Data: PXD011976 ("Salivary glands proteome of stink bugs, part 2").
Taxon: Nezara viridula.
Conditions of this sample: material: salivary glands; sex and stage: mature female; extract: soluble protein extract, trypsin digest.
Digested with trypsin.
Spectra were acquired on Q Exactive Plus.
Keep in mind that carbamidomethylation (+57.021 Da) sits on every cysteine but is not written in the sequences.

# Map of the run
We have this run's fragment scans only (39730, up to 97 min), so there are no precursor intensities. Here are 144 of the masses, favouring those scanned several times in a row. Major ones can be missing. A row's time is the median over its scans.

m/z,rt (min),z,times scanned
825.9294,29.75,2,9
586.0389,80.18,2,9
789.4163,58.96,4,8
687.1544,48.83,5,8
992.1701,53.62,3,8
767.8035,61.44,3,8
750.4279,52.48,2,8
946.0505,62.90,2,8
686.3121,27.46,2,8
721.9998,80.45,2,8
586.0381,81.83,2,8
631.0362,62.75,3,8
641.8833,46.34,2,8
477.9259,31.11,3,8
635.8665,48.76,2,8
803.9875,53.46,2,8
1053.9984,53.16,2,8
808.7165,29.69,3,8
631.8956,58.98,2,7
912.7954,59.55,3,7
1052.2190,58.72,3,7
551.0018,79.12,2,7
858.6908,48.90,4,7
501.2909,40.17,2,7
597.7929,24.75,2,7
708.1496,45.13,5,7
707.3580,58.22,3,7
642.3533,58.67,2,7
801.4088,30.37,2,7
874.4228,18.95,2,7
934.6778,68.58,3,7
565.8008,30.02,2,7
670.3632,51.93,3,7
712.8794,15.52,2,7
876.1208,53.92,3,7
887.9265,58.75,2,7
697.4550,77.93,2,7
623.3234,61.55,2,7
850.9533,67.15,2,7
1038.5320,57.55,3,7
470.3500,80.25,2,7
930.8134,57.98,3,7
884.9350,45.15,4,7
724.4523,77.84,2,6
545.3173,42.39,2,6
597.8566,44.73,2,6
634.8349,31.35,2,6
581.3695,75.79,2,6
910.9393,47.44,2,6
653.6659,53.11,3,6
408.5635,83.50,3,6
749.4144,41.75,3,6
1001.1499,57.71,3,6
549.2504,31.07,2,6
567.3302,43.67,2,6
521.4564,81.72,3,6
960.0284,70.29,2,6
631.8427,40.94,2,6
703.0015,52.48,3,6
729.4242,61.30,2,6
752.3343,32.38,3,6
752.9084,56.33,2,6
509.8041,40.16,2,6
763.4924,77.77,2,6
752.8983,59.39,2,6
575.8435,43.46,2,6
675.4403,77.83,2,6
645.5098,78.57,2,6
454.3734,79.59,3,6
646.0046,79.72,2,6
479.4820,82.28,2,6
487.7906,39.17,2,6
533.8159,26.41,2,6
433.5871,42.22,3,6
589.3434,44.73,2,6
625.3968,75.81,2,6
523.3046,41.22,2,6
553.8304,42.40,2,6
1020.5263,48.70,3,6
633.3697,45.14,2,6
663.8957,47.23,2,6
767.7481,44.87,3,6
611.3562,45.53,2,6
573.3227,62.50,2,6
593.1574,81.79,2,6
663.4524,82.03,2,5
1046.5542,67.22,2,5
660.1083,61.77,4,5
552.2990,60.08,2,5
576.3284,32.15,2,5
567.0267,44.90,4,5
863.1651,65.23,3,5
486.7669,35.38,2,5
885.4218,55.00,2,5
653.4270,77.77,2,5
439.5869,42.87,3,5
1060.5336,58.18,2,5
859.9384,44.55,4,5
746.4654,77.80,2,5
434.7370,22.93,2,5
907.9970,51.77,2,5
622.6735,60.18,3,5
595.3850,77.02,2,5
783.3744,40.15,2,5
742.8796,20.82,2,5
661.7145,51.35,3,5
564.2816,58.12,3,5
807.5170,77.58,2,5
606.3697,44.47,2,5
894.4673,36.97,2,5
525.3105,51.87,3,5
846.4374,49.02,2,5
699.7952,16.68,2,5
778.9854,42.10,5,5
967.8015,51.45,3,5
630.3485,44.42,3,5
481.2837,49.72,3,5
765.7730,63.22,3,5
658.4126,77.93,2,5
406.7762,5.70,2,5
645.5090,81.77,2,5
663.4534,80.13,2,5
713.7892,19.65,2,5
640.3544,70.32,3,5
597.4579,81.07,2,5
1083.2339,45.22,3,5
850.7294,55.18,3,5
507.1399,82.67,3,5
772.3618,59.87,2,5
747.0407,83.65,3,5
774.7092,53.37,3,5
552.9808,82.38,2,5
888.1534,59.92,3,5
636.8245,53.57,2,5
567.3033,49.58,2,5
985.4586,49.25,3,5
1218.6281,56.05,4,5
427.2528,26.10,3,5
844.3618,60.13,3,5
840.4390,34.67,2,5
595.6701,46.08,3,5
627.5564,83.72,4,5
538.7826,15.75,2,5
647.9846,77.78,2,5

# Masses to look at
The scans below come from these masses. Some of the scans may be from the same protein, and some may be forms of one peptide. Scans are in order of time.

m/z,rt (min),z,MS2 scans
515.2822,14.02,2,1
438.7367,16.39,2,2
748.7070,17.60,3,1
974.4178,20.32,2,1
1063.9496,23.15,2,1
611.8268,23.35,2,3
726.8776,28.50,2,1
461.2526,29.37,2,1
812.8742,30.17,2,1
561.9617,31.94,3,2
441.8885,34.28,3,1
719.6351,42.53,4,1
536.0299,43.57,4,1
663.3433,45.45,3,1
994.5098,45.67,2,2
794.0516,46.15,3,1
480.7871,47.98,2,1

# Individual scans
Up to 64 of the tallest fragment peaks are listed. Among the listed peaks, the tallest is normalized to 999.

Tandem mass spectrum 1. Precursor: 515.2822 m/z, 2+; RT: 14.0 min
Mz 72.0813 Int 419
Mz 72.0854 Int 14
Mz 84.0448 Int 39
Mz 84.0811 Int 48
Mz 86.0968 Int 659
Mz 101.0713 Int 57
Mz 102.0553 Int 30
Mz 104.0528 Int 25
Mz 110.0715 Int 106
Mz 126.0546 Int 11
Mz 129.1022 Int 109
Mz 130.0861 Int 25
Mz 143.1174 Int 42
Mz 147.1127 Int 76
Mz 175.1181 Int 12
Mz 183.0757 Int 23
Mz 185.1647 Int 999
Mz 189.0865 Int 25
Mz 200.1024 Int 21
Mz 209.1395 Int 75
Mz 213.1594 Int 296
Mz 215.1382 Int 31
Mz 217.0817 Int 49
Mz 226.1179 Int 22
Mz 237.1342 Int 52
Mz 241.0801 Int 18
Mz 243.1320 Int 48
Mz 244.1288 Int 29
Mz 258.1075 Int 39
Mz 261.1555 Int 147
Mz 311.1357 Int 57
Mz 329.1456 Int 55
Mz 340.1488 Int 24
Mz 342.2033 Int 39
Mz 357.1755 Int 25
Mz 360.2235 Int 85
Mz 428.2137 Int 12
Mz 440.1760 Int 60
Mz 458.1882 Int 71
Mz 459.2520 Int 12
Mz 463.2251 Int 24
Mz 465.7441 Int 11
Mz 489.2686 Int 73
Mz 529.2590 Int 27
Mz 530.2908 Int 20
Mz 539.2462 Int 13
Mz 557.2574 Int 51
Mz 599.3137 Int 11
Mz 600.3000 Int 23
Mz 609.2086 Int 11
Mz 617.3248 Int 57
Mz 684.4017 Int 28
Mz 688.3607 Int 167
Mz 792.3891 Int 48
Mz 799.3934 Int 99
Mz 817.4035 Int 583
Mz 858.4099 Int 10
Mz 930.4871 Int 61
Explained peaks: y1 (147.1127), y2 (261.1555), y3 (360.2235), y4 (489.2686), y5 (617.3248), y6 (688.3607), y7 (817.4035), y8 (930.4871), y8(2+) (465.7441), b2 (213.1594), b3 (342.2033), y1-18 (129.1022), y1-17 (130.0861), y2-17 (244.1288), y5-18 (599.3137), y5-17 (600.3000), y7-18 (799.3934), a2 (185.1647), internal AQ (200.1024), internal IE-28 (215.1382), internal IE (243.1320), internal QE (258.1075), internal EAQ-18 (311.1357), internal EAQ (329.1456), internal QEV (357.1755), internal AQEV (428.2137), internal EAQE (458.1882), immonium V (72.0813), immonium E-18 (84.0448), immonium K-17 (84.0811), immonium L/I (86.0968), immonium Q (101.0713), immonium E (102.0553)
Best candidate: VIEAQEVNK
Estimated confidence: 99%
From: Aspartate--tRNA ligase, cytoplasmic (NEZAVI_LOCUS2152, A0A9P0GX47)

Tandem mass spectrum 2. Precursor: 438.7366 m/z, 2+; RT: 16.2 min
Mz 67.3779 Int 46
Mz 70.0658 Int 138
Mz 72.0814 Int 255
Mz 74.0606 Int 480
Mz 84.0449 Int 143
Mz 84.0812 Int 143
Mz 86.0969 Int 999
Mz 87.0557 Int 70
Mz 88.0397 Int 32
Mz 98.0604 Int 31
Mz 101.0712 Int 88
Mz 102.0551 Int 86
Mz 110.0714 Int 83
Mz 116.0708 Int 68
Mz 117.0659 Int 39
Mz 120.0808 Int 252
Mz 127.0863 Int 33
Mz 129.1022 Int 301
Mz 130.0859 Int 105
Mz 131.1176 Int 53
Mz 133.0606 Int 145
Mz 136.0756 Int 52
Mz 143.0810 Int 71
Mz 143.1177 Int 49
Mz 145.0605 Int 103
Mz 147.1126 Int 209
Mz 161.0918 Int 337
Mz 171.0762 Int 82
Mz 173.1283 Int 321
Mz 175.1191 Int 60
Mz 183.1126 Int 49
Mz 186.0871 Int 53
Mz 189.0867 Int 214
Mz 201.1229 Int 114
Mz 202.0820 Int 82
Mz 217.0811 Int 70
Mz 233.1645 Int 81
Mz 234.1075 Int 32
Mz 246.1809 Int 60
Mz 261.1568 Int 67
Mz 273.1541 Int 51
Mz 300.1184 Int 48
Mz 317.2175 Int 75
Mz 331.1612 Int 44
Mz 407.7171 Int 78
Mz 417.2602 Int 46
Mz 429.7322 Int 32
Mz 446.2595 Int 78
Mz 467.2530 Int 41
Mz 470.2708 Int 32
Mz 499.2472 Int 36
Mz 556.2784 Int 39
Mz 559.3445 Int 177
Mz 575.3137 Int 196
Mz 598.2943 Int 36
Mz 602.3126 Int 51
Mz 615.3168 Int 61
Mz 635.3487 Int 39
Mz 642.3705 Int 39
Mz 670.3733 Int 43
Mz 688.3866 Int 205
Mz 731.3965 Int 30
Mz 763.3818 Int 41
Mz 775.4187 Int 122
Explained peaks: y1 (147.1126), y2 (246.1809), y3 (317.2175), y4 (446.2595), y5 (559.3445), y6 (688.3866), y7 (775.4187), b2 (189.0867), y1-18 (129.1022), y1-17 (130.0859), y6-18 (670.3733), b2-18 (171.0762), b3-18 (300.1184), a1 (74.0606), a2 (161.0918), parent-18(2+) (429.7322), internal SE (217.0811), immonium V (72.0814), immonium E-18 (84.0449), immonium K-17 (84.0812), immonium L/I (86.0969), immonium E (102.0551)
Best candidate: TSELEAVK
Estimated confidence: 99%
From: Aspartate--tRNA ligase, cytoplasmic (NEZAVI_LOCUS2152, A0A9P0GX47)

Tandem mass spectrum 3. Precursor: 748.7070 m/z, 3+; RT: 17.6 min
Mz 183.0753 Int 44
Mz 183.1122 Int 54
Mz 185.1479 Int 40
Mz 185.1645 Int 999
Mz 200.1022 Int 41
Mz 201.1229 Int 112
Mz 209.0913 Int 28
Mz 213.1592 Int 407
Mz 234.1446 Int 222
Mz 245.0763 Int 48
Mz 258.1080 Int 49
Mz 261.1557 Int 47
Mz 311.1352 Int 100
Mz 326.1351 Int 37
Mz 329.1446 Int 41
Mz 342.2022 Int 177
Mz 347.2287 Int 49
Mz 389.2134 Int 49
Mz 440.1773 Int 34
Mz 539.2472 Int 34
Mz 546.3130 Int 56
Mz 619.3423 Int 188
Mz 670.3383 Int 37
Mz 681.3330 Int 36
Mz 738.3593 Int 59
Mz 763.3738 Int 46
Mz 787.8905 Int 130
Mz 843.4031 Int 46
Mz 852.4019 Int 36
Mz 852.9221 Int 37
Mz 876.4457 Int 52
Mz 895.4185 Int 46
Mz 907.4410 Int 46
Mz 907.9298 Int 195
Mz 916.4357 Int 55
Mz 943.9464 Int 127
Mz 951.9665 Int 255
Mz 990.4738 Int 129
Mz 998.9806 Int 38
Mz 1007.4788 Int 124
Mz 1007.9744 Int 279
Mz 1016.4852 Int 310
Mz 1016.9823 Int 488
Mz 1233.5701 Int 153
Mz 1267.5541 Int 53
Explained peaks: y2 (234.1446), y3 (347.2287), y6 (619.3423), y8 (876.4457), y9 (990.4738), y11 (1233.5701), y12(2+) (681.3330), y13(2+) (738.3593), y14(2+) (787.8905), y15(2+) (852.4019), y16(2+) (916.4357), y17(2+) (951.9665), y18(2+) (1016.4852), b2 (213.1592), b3 (342.2022), b6 (670.3383), y15-18(2+) (843.4031), y16-18(2+) (907.4410), y16-17(2+) (907.9298), y18-18(2+) (1007.4788), y18-17(2+) (1007.9744), a2 (185.1645), internal IS-18 (183.1122), internal AQ (200.1022), internal IS (201.1229), internal QE (258.1080), internal EAQ-18 (311.1352), internal EAQ (329.1446), y18(2+) isotope (1016.9823)
Best candidate: VIEAQEVNKNENQESANISK
Estimated confidence: 99%
From: Aspartate--tRNA ligase, cytoplasmic (NEZAVI_LOCUS2152, A0A9P0GX47)

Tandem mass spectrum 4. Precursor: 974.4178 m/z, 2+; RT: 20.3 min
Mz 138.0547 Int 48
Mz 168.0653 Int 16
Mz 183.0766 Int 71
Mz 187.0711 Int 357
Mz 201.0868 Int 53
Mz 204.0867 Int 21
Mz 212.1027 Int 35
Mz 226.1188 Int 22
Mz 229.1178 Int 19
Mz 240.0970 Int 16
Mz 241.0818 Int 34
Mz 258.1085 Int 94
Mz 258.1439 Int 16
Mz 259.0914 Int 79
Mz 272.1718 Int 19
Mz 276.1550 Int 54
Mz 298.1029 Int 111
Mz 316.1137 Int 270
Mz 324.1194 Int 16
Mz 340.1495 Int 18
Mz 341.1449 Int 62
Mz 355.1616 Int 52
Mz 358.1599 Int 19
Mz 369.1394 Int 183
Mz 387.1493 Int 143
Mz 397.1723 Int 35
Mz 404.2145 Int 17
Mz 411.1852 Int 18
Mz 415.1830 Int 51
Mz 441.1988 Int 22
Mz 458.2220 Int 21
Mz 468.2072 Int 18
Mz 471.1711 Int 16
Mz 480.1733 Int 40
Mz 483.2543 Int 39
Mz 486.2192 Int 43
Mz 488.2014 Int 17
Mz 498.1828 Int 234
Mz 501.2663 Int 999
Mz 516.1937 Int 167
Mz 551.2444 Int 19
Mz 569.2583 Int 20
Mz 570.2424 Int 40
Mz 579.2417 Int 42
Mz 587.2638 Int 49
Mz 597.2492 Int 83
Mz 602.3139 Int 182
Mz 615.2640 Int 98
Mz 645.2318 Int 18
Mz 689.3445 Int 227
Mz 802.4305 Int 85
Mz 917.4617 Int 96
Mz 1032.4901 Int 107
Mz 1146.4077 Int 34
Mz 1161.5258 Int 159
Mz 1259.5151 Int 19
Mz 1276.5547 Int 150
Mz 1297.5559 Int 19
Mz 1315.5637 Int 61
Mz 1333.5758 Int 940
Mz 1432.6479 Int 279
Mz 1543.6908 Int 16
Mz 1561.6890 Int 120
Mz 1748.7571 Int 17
Explained peaks: y2 (276.1550), y3 (404.2145), y4 (501.2663), y5 (602.3139), y6 (689.3445), y7 (802.4305), y8 (917.4617), y9 (1032.4901), y10 (1161.5258), y11 (1276.5547), y12 (1333.5758), y13 (1432.6479), y14 (1561.6890), b2 (201.0868), b3 (258.1085), b4 (387.1493), b5 (516.1937), b6 (615.2640), b11 (1146.4077), y2-18 (258.1439), y4-18 (483.2543), y12-18 (1315.5637), b2-18 (183.0766), b3-18 (240.0970), b4-18 (369.1394), b5-18 (498.1828), b6-18 (597.2492), a5 (488.2014), a6 (587.2638), internal GE (187.0711), internal PQ (226.1188), internal EV (229.1178), internal EE-18 (241.0818), internal EE (259.0914), internal GEE-18 (298.1029), internal GEE (316.1137), internal EEV-18 (340.1495), internal PQE (355.1616), internal EEV (358.1599), internal GEEV (415.1830)
Best candidate: EAGEEVGDEDDLSTPQEK
Estimated confidence: 99%
From: Aspartate--tRNA ligase, cytoplasmic (NEZAVI_LOCUS2152, A0A9P0GX47)

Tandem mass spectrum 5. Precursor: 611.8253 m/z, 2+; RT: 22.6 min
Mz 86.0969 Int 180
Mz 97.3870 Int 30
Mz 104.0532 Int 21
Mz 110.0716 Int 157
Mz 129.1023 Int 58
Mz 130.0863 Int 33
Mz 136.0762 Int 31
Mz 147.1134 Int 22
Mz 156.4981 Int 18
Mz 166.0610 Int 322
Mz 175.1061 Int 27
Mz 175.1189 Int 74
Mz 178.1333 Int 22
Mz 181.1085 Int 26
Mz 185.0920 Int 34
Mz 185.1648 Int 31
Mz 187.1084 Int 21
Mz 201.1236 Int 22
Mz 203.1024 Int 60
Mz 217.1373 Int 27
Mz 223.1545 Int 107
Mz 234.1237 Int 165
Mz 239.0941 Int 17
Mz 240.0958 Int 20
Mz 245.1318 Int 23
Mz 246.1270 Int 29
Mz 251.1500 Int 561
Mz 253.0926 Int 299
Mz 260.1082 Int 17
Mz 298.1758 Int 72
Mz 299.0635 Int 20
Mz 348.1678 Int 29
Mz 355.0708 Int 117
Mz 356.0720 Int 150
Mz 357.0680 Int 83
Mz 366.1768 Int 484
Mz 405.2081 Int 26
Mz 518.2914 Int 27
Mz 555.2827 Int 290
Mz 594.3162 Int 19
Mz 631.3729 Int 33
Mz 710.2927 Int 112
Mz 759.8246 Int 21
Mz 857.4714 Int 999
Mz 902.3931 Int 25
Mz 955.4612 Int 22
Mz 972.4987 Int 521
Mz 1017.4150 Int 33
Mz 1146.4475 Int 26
Explained peaks: y1 (175.1189), y3 (405.2081), y4 (518.2914), y5 (631.3729), y7 (857.4714), y8 (972.4987), y9(2+) (555.2827), b2 (251.1500), b3 (366.1768), b3-18 (348.1678), a2 (223.1545), internal HD (253.0926), immonium L/I (86.0969), immonium H (110.0716)
Best candidate: IHDPELLTER
Estimated confidence: 99%
From: Aspartate--tRNA ligase, cytoplasmic (NEZAVI_LOCUS2152, A0A9P0GX47)

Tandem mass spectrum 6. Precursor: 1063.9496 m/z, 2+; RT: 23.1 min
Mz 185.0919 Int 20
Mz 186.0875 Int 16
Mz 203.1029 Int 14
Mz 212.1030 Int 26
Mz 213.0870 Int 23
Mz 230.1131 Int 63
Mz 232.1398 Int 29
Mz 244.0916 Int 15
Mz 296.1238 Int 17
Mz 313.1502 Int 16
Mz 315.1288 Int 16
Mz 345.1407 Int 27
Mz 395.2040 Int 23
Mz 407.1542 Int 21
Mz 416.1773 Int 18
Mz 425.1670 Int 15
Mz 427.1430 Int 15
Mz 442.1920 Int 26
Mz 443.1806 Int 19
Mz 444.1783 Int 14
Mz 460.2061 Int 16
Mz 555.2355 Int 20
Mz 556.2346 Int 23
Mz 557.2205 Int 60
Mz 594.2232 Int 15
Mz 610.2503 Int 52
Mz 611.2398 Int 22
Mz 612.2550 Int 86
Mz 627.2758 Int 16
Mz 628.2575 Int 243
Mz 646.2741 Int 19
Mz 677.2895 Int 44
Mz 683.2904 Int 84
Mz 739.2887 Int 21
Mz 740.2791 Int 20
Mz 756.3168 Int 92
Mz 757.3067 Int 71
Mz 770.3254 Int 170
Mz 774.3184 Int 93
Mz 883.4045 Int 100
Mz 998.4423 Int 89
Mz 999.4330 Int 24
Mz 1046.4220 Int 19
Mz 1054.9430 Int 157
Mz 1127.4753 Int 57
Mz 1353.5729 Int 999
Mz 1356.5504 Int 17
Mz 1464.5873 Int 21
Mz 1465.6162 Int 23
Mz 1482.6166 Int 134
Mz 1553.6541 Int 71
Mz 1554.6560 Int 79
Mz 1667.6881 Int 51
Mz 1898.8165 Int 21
Explained peaks: y2 (232.1398), y3 (395.2040), y4 (555.2355), y5 (612.2550), y6 (683.2904), y7 (770.3254), y8 (883.4045), y9 (998.4423), y10 (1127.4753), y12 (1353.5729), y12(2+) (677.2895), y13 (1482.6166), y14 (1553.6541), y15 (1667.6881), b2 (230.1131), b4 (460.2061), b7 (774.3184), y13-18 (1464.5873), b2-18 (212.1030), b2-17 (213.0870), b3-18 (313.1502), b4-18 (442.1920), b4-17 (443.1806), b5-18 (556.2346), b5-17 (557.2205), b6-18 (627.2758), b6-17 (628.2575), b7-18 (756.3168), b7-17 (757.3067), b15-18 (1554.6560), parent-18(2+) (1054.9430), internal TT-18 (185.0919), internal NA (186.0875), internal TT (203.1029), internal EN (244.0916), internal ENA (315.1288), internal TEN (345.1407), internal TENA (416.1773)
Best candidate: QTTENAEPEEDISAGCYGR
Estimated confidence: 99%
From: Aspartate--tRNA ligase, cytoplasmic (NEZAVI_LOCUS2152, A0A9P0GX47)

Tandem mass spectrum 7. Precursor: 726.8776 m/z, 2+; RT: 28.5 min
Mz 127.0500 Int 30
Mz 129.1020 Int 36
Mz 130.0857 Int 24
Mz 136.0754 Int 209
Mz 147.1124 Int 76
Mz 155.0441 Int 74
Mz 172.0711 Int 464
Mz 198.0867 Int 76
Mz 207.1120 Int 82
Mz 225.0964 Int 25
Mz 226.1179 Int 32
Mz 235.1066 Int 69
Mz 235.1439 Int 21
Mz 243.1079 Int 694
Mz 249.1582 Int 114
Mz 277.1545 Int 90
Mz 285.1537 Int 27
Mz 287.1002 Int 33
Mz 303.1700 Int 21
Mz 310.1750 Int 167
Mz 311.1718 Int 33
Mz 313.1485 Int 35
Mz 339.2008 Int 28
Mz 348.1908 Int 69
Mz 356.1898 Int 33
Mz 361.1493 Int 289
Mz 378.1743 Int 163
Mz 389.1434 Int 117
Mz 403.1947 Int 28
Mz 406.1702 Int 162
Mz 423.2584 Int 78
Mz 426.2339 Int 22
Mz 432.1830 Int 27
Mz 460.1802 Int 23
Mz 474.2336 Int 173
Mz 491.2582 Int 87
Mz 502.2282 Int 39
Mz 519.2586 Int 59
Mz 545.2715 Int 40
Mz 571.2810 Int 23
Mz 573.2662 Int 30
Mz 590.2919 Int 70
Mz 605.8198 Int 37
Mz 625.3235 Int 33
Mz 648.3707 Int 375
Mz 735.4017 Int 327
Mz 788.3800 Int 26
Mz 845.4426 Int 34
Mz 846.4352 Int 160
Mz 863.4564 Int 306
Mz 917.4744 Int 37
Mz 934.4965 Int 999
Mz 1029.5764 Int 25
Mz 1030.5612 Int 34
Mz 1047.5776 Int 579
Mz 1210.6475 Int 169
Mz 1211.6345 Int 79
Explained peaks: y1 (147.1124), y2 (310.1750), y3 (423.2584), y5 (648.3707), y6 (735.4017), y7 (863.4564), y8 (934.4965), y9 (1047.5776), y10 (1210.6475), y10(2+) (605.8198), b2 (172.0711), b3 (243.1079), b4 (406.1702), b5 (519.2586), b6 (590.2919), y1-18 (129.1020), y1-17 (130.0857), y7-18 (845.4426), y7-17 (846.4352), y8-17 (917.4744), y9-18 (1029.5764), y9-17 (1030.5612), b2-17 (155.0441), b3-18 (225.0964), b4-17 (389.1434), b5-17 (502.2282), b6-17 (573.2662), a4 (378.1743), a5 (491.2582), internal AY-28 (207.1120), internal PQ (226.1179), internal AY (235.1066), internal YL-28 (249.1582), internal YL (277.1545), internal QSP (313.1485), internal PQL (339.2008), internal AYL (348.1908), internal SPQL (426.2339), immonium Y (136.0754)
Best candidate: GNAYLAQSPQLYK
Estimated confidence: 99%
From: Aspartate--tRNA ligase, cytoplasmic (NEZAVI_LOCUS2152, A0A9P0GX47)

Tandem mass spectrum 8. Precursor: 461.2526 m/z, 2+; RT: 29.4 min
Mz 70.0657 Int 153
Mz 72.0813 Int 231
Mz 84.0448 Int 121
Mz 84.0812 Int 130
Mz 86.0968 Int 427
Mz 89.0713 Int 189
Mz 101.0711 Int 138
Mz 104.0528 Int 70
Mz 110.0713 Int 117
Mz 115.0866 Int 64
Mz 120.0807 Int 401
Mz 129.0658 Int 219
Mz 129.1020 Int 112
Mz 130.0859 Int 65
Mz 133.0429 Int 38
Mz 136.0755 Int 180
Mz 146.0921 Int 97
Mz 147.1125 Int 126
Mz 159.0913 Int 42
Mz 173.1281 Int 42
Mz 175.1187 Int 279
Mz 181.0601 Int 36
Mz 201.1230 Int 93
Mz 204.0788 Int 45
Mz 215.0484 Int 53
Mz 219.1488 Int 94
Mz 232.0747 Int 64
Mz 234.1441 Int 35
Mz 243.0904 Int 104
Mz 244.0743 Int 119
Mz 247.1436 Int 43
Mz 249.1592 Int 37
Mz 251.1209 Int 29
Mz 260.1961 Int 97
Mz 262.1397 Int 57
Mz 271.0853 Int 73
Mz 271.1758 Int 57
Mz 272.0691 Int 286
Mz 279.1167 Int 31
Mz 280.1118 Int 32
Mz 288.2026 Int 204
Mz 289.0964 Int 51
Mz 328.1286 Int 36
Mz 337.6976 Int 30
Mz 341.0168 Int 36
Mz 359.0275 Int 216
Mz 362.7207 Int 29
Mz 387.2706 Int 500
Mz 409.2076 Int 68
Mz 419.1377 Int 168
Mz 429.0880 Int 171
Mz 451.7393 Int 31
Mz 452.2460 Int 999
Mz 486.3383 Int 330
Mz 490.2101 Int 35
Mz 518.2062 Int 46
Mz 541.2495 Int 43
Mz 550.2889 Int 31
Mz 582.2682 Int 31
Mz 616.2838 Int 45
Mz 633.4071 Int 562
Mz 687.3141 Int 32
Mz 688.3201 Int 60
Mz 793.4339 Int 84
Explained peaks: y1 (175.1187), y2 (288.2026), y3 (387.2706), y4 (486.3383), y5 (633.4071), y6 (793.4339), b2 (289.0964), y2-17 (271.1758), b2-18 (271.0853), b2-17 (272.0691), b3-17 (419.1377), b4-17 (518.2062), b5-18 (616.2838), a1 (101.0711), parent-18(2+) (452.2460), internal FV-28 (219.1488), internal FV (247.1436), immonium V (72.0813), immonium Q-17 (84.0448), immonium L/I (86.0968), immonium F (120.0807), immonium C(cam) (133.0429)
Best candidate: QCFVVLR
Estimated confidence: 99%
From: Aspartate--tRNA ligase, cytoplasmic (NEZAVI_LOCUS2152, A0A9P0GX47)

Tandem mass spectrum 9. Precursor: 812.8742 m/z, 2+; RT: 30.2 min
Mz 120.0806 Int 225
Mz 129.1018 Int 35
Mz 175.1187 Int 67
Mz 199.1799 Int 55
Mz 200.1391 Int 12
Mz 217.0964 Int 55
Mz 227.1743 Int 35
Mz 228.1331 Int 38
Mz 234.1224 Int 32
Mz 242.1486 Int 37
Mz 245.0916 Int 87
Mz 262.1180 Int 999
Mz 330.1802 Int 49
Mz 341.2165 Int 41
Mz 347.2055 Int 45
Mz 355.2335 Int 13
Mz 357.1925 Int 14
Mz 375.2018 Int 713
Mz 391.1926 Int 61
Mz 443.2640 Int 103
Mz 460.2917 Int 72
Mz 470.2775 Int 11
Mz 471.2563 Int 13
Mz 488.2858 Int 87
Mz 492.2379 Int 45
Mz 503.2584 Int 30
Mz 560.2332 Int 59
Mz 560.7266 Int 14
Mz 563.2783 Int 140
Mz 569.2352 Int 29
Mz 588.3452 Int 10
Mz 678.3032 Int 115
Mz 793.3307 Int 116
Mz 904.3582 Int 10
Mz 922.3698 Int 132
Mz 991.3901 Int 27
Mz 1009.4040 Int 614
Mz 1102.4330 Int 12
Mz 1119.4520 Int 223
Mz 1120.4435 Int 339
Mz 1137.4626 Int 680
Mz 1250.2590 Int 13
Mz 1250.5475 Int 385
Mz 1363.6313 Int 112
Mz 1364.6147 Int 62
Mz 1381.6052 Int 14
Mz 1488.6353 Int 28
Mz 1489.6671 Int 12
Explained peaks: y1 (175.1187), y3 (391.1926), y4 (492.2379), y5 (563.2783), y6 (678.3032), y7 (793.3307), y8 (922.3698), y9 (1009.4040), y10 (1137.4626), y10(2+) (569.2352), y11 (1250.5475), y12 (1363.6313), b2 (262.1180), b3 (375.2018), b4 (488.2858), y8-18 (904.3582), y9-18 (991.3901), y10-18 (1119.4520), y10-17 (1120.4435), y10-18(2+) (560.2332), y10-17(2+) (560.7266), b2-17 (245.0916), b3-18 (357.1925), b4-18 (470.2775), b4-17 (471.2563), a2 (234.1224), a3 (347.2055), a4 (460.2917), internal LI-28 (199.1799), internal NL-28 (200.1391), internal LI (227.1743), internal NL (228.1331), internal IQ (242.1486), internal NLI (341.2165), internal LIQ (355.2335), immonium F (120.0806)
Best candidate: FNLIQSEDDATSER
Estimated confidence: 99%
From: Aspartate--tRNA ligase, cytoplasmic (NEZAVI_LOCUS2152, A0A9P0GX47)

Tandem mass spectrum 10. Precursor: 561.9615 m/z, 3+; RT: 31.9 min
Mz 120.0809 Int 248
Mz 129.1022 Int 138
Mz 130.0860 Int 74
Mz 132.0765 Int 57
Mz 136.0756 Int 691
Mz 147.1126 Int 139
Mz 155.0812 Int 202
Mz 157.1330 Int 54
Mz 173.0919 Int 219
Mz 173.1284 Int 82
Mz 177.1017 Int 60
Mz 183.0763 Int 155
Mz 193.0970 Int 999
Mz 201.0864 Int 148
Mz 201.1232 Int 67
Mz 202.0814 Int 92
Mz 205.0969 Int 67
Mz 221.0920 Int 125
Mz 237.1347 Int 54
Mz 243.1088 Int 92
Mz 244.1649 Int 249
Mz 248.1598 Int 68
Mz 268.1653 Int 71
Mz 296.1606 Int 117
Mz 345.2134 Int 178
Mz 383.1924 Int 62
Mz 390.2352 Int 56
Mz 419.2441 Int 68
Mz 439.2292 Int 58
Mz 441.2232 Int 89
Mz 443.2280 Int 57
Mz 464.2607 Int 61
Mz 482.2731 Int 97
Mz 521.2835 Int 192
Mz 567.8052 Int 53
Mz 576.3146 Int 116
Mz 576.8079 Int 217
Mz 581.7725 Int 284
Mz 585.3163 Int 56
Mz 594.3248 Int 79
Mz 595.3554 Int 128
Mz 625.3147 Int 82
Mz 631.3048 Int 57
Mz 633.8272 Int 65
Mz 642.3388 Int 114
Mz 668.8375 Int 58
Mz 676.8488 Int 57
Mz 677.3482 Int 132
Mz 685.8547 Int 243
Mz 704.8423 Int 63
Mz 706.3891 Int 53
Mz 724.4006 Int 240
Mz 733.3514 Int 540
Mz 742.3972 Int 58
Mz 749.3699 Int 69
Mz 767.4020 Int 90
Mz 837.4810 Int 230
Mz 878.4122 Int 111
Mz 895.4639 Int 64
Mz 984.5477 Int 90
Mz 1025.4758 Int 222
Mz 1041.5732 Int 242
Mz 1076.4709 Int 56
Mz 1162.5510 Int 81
Explained peaks: y1 (147.1126), y2 (244.1649), y3 (345.2134), y4 (482.2731), y5 (595.3554), y6 (724.4006), y7 (837.4810), y7(2+) (419.2441), y8 (984.5477), y9 (1041.5732), y9(2+) (521.2835), y10(2+) (585.3163), y11(2+) (642.3388), y12(2+) (685.8547), y13(2+) (742.3972), b2 (201.0864), y1-18 (129.1022), y1-17 (130.0860), y4-18 (464.2607), y6-18 (706.3891), y10-18(2+) (576.3146), y10-17(2+) (576.8079), y11-17(2+) (633.8272), y12-18(2+) (676.8488), y12-17(2+) (677.3482), b2-18 (183.0763), b3-18 (296.1606), b4-18 (383.1924), a2 (173.0919), internal LS-28 (173.1284), internal GF-28 (177.1017), internal LS (201.1232), internal SN (202.0814), internal GF (205.0969), internal NQ (243.1088), immonium F (120.0809)
Best candidate: EALSNQGFIEIHTPK
Estimated confidence: 99%
From: Aspartate--tRNA ligase, cytoplasmic (NEZAVI_LOCUS2152, A0A9P0GX47)
Probable second peptide in the scan: GYGFVHFETEEAATK, 3+, precursor 562.60. Ions: b2 (221.0920), y2 (248.1598), y4 (390.2352), y7 (749.3699), y8 (878.4122), y9 (1025.4758)

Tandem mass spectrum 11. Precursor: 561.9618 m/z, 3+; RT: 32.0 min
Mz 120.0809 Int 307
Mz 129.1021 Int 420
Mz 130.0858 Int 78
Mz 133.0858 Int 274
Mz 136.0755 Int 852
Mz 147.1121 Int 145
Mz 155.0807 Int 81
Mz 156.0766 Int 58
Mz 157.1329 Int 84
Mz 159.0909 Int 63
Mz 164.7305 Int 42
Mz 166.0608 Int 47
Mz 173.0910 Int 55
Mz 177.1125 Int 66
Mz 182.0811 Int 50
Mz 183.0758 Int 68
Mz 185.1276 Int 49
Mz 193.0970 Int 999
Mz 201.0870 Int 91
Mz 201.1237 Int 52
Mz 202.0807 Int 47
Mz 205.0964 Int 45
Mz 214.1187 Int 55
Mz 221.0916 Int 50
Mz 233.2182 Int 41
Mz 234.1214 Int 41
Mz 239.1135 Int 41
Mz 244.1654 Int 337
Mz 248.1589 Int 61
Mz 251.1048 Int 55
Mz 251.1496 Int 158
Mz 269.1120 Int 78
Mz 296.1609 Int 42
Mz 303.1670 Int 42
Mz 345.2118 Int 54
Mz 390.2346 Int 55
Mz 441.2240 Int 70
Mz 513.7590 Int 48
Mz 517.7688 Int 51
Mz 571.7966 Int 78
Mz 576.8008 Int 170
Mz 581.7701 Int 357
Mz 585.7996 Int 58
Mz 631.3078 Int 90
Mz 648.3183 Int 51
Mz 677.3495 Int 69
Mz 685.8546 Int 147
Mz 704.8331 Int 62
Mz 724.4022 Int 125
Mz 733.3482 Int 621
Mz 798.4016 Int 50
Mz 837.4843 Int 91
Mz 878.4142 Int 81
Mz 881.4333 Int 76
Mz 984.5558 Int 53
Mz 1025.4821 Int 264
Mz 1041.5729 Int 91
Same precursor as scan 10 and at about the same time. The peaks in common include that scan's y1, y2, y3, y6, y7, y8, y9 and y12(2+).
Explained peaks: y1 (147.1121), y2 (244.1654), y3 (345.2118), y6 (724.4022), y7 (837.4843), y8 (984.5558), y9 (1041.5729), y12(2+) (685.8546), b2 (201.0870), y1-18 (129.1021), y1-17 (130.0858), y10-17(2+) (576.8008), y12-17(2+) (677.3495), b2-18 (183.0758), b3-18 (296.1609), a2 (173.0910), immonium F (120.0809)
Best candidate: EALSNQGFIEIHTPK
Estimated confidence: 99%
From: Aspartate--tRNA ligase, cytoplasmic (NEZAVI_LOCUS2152, A0A9P0GX47)
Probable second peptide in the scan: GYGFVHFETEEAATK, 3+, precursor 562.60. Ions: b2 (221.0916), y2 (248.1589), y4 (390.2346), y6 (648.3183), y8 (878.4142), y9 (1025.4821)

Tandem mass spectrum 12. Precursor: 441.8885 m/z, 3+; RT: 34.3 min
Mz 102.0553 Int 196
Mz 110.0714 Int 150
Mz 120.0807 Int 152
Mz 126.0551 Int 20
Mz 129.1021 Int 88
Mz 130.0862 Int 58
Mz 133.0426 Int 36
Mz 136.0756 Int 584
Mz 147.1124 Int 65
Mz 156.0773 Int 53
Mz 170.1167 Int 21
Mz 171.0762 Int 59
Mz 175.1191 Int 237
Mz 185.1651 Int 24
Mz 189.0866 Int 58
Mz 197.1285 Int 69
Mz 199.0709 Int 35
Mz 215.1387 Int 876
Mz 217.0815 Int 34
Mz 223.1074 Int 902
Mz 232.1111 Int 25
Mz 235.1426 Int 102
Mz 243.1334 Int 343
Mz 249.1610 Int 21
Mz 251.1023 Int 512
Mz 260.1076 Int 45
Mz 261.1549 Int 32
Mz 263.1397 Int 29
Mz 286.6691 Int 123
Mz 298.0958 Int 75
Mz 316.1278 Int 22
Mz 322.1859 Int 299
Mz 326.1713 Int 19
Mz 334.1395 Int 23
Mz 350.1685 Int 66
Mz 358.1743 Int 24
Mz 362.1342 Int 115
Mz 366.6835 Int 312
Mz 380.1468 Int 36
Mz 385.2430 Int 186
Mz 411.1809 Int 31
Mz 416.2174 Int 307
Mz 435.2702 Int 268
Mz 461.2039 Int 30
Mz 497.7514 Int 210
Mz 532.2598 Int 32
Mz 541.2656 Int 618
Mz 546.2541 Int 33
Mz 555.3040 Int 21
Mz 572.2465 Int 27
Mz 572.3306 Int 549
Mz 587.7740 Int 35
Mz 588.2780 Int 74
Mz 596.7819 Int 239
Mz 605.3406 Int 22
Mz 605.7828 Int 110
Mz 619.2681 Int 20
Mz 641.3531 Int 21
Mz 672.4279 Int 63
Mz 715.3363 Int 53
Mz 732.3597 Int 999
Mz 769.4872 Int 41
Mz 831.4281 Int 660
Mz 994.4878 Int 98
Explained peaks: y1 (175.1191), y2 (322.1859), y3 (435.2702), y4 (572.3306), y4(2+) (286.6691), y5 (732.3597), y5(2+) (366.6835), y6 (831.4281), y6(2+) (416.2174), y7 (994.4878), y7(2+) (497.7514), y8(2+) (541.2656), y9(2+) (605.7828), b2 (243.1334), y4-17 (555.3040), y5-17 (715.3363), y5-17(2+) (358.1743), y8-18(2+) (532.2598), y9-18(2+) (596.7819), a2 (215.1387), internal ES-28 (189.0866), internal ES-18 (199.0709), internal ES (217.0815), internal SY-28 (223.1074), internal VC-28 (232.1111), internal YV-28 (235.1426), internal SY (251.1023), internal VC (260.1076), internal YV (263.1397), internal CH (298.0958), internal SYV (350.1685), internal ESY-18 (362.1342), internal ESY (380.1468), internal CHL (411.1809), immonium E (102.0553), immonium H (110.0714), immonium F (120.0807), immonium C(cam) (133.0426), immonium Y (136.0756)
Best candidate: LESYVCHLFR
Estimated confidence: 99%
From: Aspartate--tRNA ligase, cytoplasmic (NEZAVI_LOCUS2152, A0A9P0GX47)

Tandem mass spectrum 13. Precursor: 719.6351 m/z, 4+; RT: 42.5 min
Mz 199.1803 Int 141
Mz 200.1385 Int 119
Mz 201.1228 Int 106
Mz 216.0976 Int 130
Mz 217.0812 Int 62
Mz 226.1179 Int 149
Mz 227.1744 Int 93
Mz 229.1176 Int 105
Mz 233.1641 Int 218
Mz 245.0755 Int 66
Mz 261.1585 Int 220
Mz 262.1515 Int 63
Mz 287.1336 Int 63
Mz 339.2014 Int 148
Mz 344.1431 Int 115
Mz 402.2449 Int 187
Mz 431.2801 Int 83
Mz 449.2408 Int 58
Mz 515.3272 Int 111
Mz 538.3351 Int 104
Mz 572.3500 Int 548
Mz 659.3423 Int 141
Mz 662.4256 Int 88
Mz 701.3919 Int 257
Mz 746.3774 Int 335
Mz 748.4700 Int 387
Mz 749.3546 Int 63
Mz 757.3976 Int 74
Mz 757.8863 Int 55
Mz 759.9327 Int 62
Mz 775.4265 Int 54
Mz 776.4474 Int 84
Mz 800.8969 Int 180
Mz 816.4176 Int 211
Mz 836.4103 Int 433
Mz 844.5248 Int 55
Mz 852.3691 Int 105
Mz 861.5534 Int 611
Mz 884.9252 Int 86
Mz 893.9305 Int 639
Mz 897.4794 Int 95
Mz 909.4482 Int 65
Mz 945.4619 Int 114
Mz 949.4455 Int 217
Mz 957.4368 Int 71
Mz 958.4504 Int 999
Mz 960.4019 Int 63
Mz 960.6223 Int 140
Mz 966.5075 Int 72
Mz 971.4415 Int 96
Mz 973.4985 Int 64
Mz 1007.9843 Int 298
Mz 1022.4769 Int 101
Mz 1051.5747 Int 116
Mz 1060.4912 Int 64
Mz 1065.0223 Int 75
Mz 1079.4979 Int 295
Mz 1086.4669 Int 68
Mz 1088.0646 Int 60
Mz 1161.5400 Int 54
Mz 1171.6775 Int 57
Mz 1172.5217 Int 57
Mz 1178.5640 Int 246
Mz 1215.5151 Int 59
Explained peaks: y3 (402.2449), y4 (515.3272), y5 (572.3500), y6 (701.3919), y7 (816.4176), y8 (945.4619), y9 (1060.4912), y10 (1161.5400), y14(2+) (800.8969), y15(2+) (836.4103), y16(2+) (893.9305), y17(2+) (958.4504), y18(2+) (1007.9843), b2 (200.1385), b5 (538.3351), b7 (748.4700), b8 (861.5534), b8(2+) (431.2801), b9 (960.6223), b14(2+) (759.9327), b20(2+) (1088.0646), y16-18(2+) (884.9252), y17-18(2+) (949.4455), b5-17(2+) (261.1585), b8-17 (844.5248), internal LL-28 (199.1803), internal VT (201.1228), internal TD (217.0812), internal PQ (226.1179), internal LL (227.1744), internal VE (229.1176), internal ED (245.0755), internal PQL (339.2014), internal VED (344.1431), internal PQLPLL (662.4256)
Best candidate: AKPQLPLLVEDASRPVTDEDEGLNIR
Estimated confidence: 99%
From: Aspartate--tRNA ligase, cytoplasmic (NEZAVI_LOCUS2152, A0A9P0GX47)

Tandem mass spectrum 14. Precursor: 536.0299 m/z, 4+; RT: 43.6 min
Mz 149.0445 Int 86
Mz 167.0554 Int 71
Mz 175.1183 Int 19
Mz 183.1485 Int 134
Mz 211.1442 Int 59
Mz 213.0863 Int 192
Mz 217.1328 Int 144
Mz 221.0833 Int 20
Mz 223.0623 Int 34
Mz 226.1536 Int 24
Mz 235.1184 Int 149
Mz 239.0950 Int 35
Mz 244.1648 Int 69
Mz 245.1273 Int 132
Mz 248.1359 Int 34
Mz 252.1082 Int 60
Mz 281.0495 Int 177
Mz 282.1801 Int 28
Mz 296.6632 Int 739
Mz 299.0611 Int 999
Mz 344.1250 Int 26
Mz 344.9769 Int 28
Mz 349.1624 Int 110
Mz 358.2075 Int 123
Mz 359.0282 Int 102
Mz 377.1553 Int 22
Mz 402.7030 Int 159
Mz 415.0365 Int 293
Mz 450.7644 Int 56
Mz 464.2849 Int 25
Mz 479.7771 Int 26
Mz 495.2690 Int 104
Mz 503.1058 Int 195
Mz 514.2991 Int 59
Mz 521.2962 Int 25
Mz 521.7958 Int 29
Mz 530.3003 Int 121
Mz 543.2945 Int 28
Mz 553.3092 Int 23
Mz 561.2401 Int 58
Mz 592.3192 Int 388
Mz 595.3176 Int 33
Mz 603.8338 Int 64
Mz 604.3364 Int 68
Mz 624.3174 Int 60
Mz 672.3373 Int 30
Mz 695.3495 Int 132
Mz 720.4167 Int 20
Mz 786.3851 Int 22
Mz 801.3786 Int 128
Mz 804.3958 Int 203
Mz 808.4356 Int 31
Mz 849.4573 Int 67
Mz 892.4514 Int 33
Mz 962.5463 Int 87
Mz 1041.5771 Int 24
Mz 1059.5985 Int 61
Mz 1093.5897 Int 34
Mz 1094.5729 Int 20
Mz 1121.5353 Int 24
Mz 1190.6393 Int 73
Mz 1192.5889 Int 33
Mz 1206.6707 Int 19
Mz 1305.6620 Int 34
Explained peaks: y2 (244.1648), y4 (495.2690), y4(2+) (248.1359), y5 (592.3192), y5(2+) (296.6632), y7 (804.3958), y7(2+) (402.7030), b2 (245.1273), b3 (358.2075), b9(2+) (553.3092), b10 (1206.6707), b10(2+) (603.8338), b15(2+) (892.4514), y2-18 (226.1536), y7-18 (786.3851), b10-17(2+) (595.3176), a2 (217.1328), internal PLA (282.1801), internal MPD (344.1250), internal PHN (349.1624), internal PDPHN (561.2401), b10(2+) isotope (604.3364)
Best candidate: FPLAIRPFYTMPDPHNPK
Estimated confidence: 99%
From: Aspartate--tRNA ligase, cytoplasmic (NEZAVI_LOCUS2152, A0A9P0GX47)

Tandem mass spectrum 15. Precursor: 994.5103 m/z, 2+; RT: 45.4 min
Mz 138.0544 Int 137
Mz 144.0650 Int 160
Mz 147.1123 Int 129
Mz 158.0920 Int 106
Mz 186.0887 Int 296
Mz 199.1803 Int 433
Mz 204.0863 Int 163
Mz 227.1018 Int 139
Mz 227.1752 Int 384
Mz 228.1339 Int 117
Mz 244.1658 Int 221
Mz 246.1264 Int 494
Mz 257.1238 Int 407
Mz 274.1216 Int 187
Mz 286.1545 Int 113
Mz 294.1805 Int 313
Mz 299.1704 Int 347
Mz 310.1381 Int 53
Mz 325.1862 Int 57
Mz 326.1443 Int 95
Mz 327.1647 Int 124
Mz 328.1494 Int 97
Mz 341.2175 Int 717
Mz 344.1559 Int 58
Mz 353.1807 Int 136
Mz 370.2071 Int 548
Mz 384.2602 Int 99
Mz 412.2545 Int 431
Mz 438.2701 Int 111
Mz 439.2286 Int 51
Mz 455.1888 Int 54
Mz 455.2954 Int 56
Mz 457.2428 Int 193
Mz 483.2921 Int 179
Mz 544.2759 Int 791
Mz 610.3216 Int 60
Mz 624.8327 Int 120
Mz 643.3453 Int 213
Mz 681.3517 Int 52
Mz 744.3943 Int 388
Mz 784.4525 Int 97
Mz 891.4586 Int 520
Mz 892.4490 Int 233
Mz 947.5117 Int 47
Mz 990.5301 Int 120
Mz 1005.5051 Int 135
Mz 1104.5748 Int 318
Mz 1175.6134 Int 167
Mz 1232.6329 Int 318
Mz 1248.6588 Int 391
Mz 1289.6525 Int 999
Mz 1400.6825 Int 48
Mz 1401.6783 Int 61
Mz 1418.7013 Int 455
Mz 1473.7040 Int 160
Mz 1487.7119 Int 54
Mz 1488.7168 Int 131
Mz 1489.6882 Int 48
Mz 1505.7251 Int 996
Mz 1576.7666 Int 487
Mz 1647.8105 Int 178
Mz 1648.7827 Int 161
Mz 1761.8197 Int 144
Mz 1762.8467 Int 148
Explained peaks: y1 (147.1123), y2 (294.1805), y3 (457.2428), y4 (544.2759), y5 (643.3453), y6 (744.3943), y7 (891.4586), y8 (990.5301), y9 (1104.5748), y10 (1175.6134), y11 (1232.6329), y12 (1289.6525), y13 (1418.7013), y14 (1505.7251), y15 (1576.7666), y16 (1647.8105), b2 (227.1752), b3 (341.2175), b4 (412.2545), b5 (483.2921), y13-18 (1400.6825), y13-17 (1401.6783), y14-18 (1487.7119), y14-17 (1488.7168), b7-18 (681.3517), a2 (199.1803), a4 (384.2602), a5 (455.2954), internal NA-28 (158.0920), internal NA (186.0887), internal IN (228.1339), internal NAA (257.1238), internal INA (299.1704), internal NAAS (344.1559), internal INAA (370.2071)
Best candidate: IINAASEGGANVFTVSYFK
Estimated confidence: 99%
From: Aspartate--tRNA ligase, cytoplasmic (NEZAVI_LOCUS2152, A0A9P0GX47)

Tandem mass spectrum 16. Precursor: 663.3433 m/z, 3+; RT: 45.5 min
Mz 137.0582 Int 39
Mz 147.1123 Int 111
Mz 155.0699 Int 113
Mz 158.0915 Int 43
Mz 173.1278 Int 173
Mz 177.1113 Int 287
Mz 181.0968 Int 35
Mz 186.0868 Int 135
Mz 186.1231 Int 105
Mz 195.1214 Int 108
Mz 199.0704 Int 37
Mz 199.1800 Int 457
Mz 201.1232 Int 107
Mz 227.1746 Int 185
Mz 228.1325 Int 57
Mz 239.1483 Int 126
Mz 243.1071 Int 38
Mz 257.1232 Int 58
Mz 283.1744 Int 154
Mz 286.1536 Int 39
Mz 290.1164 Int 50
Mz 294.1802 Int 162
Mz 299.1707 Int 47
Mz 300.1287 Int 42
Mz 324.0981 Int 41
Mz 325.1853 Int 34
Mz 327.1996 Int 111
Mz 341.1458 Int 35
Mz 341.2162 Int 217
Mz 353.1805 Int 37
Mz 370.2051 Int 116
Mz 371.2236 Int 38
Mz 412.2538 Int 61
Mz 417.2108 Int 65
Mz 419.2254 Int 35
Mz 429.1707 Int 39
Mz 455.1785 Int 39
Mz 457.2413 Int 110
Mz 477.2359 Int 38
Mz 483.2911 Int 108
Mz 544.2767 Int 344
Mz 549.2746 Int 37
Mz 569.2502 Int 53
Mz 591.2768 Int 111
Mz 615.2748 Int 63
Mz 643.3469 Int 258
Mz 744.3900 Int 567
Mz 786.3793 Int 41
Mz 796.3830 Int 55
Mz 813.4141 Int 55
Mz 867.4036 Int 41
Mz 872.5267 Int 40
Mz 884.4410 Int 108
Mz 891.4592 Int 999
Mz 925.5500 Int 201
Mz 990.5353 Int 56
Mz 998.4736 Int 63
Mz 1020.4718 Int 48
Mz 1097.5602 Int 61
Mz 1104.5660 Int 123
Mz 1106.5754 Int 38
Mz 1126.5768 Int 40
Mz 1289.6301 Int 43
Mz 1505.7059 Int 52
Same neutral mass as scan 15, at another charge and at about the same time. Shared peaks include that scan's y4, y5, y6, y7, y8, y9, y12 and y14.
Explained peaks: y1 (147.1123), y2 (294.1802), y3 (457.2413), y4 (544.2767), y5 (643.3469), y6 (744.3900), y7 (891.4592), y8 (990.5353), y9 (1104.5660), y12 (1289.6301), y14 (1505.7059), b2 (227.1746), b3 (341.2162), b4 (412.2538), b5 (483.2911), b9 (813.4141), b10 (884.4410), b11 (998.4736), b12 (1097.5602), b9-17 (796.3830), b10-17 (867.4036), a2 (199.1800), internal NA-28 (158.0915), internal TV-28 (173.1278), internal NA (186.0868), internal TV (201.1232), internal IN (228.1325), internal GAN (243.1071), internal NAA (257.1232), internal INA (299.1707), internal GGAN (300.1287), internal INAA (370.2051)
Best candidate: IINAASEGGANVFTVSYFK
Estimated confidence: 99%
From: Aspartate--tRNA ligase, cytoplasmic (NEZAVI_LOCUS2152, A0A9P0GX47)

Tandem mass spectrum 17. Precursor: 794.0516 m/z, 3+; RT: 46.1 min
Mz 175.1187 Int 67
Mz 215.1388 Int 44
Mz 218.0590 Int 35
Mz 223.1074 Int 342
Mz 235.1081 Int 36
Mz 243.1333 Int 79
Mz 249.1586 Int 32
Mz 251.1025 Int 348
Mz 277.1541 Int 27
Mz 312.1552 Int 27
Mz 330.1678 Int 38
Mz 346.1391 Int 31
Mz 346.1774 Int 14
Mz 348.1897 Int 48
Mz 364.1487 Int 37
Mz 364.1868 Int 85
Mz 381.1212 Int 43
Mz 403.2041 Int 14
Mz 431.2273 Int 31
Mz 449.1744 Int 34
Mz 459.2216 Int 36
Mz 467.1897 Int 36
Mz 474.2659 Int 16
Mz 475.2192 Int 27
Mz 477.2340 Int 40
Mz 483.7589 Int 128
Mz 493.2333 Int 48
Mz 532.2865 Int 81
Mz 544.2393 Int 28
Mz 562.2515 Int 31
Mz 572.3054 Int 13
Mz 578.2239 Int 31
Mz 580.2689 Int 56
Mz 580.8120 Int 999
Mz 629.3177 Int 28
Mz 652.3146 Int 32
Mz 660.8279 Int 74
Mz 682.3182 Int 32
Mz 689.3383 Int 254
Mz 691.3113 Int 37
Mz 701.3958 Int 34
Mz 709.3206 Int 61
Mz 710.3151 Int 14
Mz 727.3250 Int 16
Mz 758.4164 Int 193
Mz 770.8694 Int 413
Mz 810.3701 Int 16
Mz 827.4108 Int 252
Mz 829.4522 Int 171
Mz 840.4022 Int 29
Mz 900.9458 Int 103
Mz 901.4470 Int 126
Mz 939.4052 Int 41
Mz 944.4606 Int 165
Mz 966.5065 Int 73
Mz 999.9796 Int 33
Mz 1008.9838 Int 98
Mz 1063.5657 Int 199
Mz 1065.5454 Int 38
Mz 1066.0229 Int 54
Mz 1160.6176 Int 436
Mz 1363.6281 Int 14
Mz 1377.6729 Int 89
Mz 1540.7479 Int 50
Explained peaks: y1 (175.1187), y4 (474.2659), y7 (701.3958), y8 (758.4164), y9 (829.4522), y10 (966.5065), y10(2+) (483.7589), y11 (1063.5657), y11(2+) (532.2865), y12 (1160.6176), y12(2+) (580.8120), y13(2+) (660.8279), y14 (1377.6729), y14(2+) (689.3383), y15(2+) (770.8694), y16(2+) (827.4108), y17(2+) (900.9458), y18(2+) (944.4606), y19(2+) (1008.9838), b2 (251.1025), b3 (364.1868), b4 (493.2333), b6 (727.3250), y13-17(2+) (652.3146), y19-18(2+) (999.9796), b3-18 (346.1774), b4-18 (475.2192), b5-18 (562.2515), b6-18 (709.3206), a2 (223.1074), internal IE-28 (215.1388), internal GC (218.0590), internal SF (235.1081), internal IE (243.1333), internal YI-28 (249.1586), internal YI (277.1541), internal IES-18 (312.1552), internal IES (330.1678), internal ESF-18 (346.1391), internal SFL (348.1897), internal ESF (364.1487), internal YGC (381.1212), internal IESF (477.2340), y17(2+) isotope (901.4470)
Best candidate: SYIESFLYGCPPHAGGGIGLER
Estimated confidence: 99%
From: Aspartate--tRNA ligase, cytoplasmic (NEZAVI_LOCUS2152, A0A9P0GX47)

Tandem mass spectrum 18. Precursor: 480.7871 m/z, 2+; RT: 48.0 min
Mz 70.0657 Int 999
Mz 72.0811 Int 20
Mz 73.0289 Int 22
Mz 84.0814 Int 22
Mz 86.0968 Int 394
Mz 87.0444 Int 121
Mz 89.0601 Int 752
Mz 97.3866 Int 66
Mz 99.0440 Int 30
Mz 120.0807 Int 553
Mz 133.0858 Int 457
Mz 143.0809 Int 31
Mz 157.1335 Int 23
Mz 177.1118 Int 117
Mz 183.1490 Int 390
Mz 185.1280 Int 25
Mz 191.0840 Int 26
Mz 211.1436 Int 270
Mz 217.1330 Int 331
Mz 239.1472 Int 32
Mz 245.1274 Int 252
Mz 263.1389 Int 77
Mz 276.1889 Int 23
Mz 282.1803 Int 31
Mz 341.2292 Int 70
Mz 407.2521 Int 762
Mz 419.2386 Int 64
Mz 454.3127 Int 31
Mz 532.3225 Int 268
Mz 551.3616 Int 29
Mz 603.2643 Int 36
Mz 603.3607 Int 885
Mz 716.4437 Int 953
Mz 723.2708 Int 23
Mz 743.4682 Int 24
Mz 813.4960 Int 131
Explained peaks: y2 (263.1389), y3 (419.2386), y4 (532.3225), y5 (603.3607), y6 (716.4437), y7 (813.4960), y7(2+) (407.2521), b2 (245.1274), a2 (217.1330), internal LA-28 (157.1335), internal PL-28 (183.1490), internal LA (185.1280), internal PL (211.1436), internal PLA (282.1803), internal AIR (341.2292), internal LAIR (454.3127), internal PLAIR (551.3616), immonium P (70.0657), immonium L/I (86.0968), immonium F (120.0807)
Best candidate: FPLAIRPF
Estimated confidence: 99%
From: Aspartate--tRNA ligase, cytoplasmic (NEZAVI_LOCUS2152, A0A9P0GX47)

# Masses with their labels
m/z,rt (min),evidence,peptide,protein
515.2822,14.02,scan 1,VIEAQEVNK,"Aspartate--tRNA ligase, cytoplasmic (A0A9P0GX47)"
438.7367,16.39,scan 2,TSELEAVK,"Aspartate--tRNA ligase, cytoplasmic (A0A9P0GX47)"
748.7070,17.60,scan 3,VIEAQEVNKNENQESANISK,"Aspartate--tRNA ligase, cytoplasmic (A0A9P0GX47)"
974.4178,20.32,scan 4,EAGEEVGDEDDLSTPQEK,"Aspartate--tRNA ligase, cytoplasmic (A0A9P0GX47)"
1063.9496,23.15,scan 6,QTTENAEPEEDISAGCYGR,"Aspartate--tRNA ligase, cytoplasmic (A0A9P0GX47)"
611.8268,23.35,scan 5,IHDPELLTER,"Aspartate--tRNA ligase, cytoplasmic (A0A9P0GX47)"
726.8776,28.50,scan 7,GNAYLAQSPQLYK,"Aspartate--tRNA ligase, cytoplasmic (A0A9P0GX47)"
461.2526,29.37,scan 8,QCFVVLR,"Aspartate--tRNA ligase, cytoplasmic (A0A9P0GX47)"
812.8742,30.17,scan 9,FNLIQSEDDATSER,"Aspartate--tRNA ligase, cytoplasmic (A0A9P0GX47)"
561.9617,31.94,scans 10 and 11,EALSNQGFIEIHTPK,"Aspartate--tRNA ligase, cytoplasmic (A0A9P0GX47)"
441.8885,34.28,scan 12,LESYVCHLFR,"Aspartate--tRNA ligase, cytoplasmic (A0A9P0GX47)"
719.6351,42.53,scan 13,AKPQLPLLVEDASRPVTDEDEGLNIR,"Aspartate--tRNA ligase, cytoplasmic (A0A9P0GX47)"
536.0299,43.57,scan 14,FPLAIRPFYTMPDPHNPK,"Aspartate--tRNA ligase, cytoplasmic (A0A9P0GX47)"
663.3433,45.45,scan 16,IINAASEGGANVFTVSYFK,"Aspartate--tRNA ligase, cytoplasmic (A0A9P0GX47)"
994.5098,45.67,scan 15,IINAASEGGANVFTVSYFK,"Aspartate--tRNA ligase, cytoplasmic (A0A9P0GX47)"
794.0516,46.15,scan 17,SYIESFLYGCPPHAGGGIGLER,"Aspartate--tRNA ligase, cytoplasmic (A0A9P0GX47)"
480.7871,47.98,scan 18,FPLAIRPF,"Aspartate--tRNA ligase, cytoplasmic (A0A9P0GX47)"

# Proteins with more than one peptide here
- Scans 1, 2, 3, 4, 5, 6, 7, 8, 9, 10, 11, 12, 13, 14, 15, 16, 17 and 18: 16 peptides of Aspartate--tRNA ligase, cytoplasmic (NEZAVI_LOCUS2152, A0A9P0GX47). These scans cover residues 2-21, 42-74, 109-115, 182-207, 232-288, 355-362, 390-407, 427-444, 465-474 and 487-508 of its 534 residues.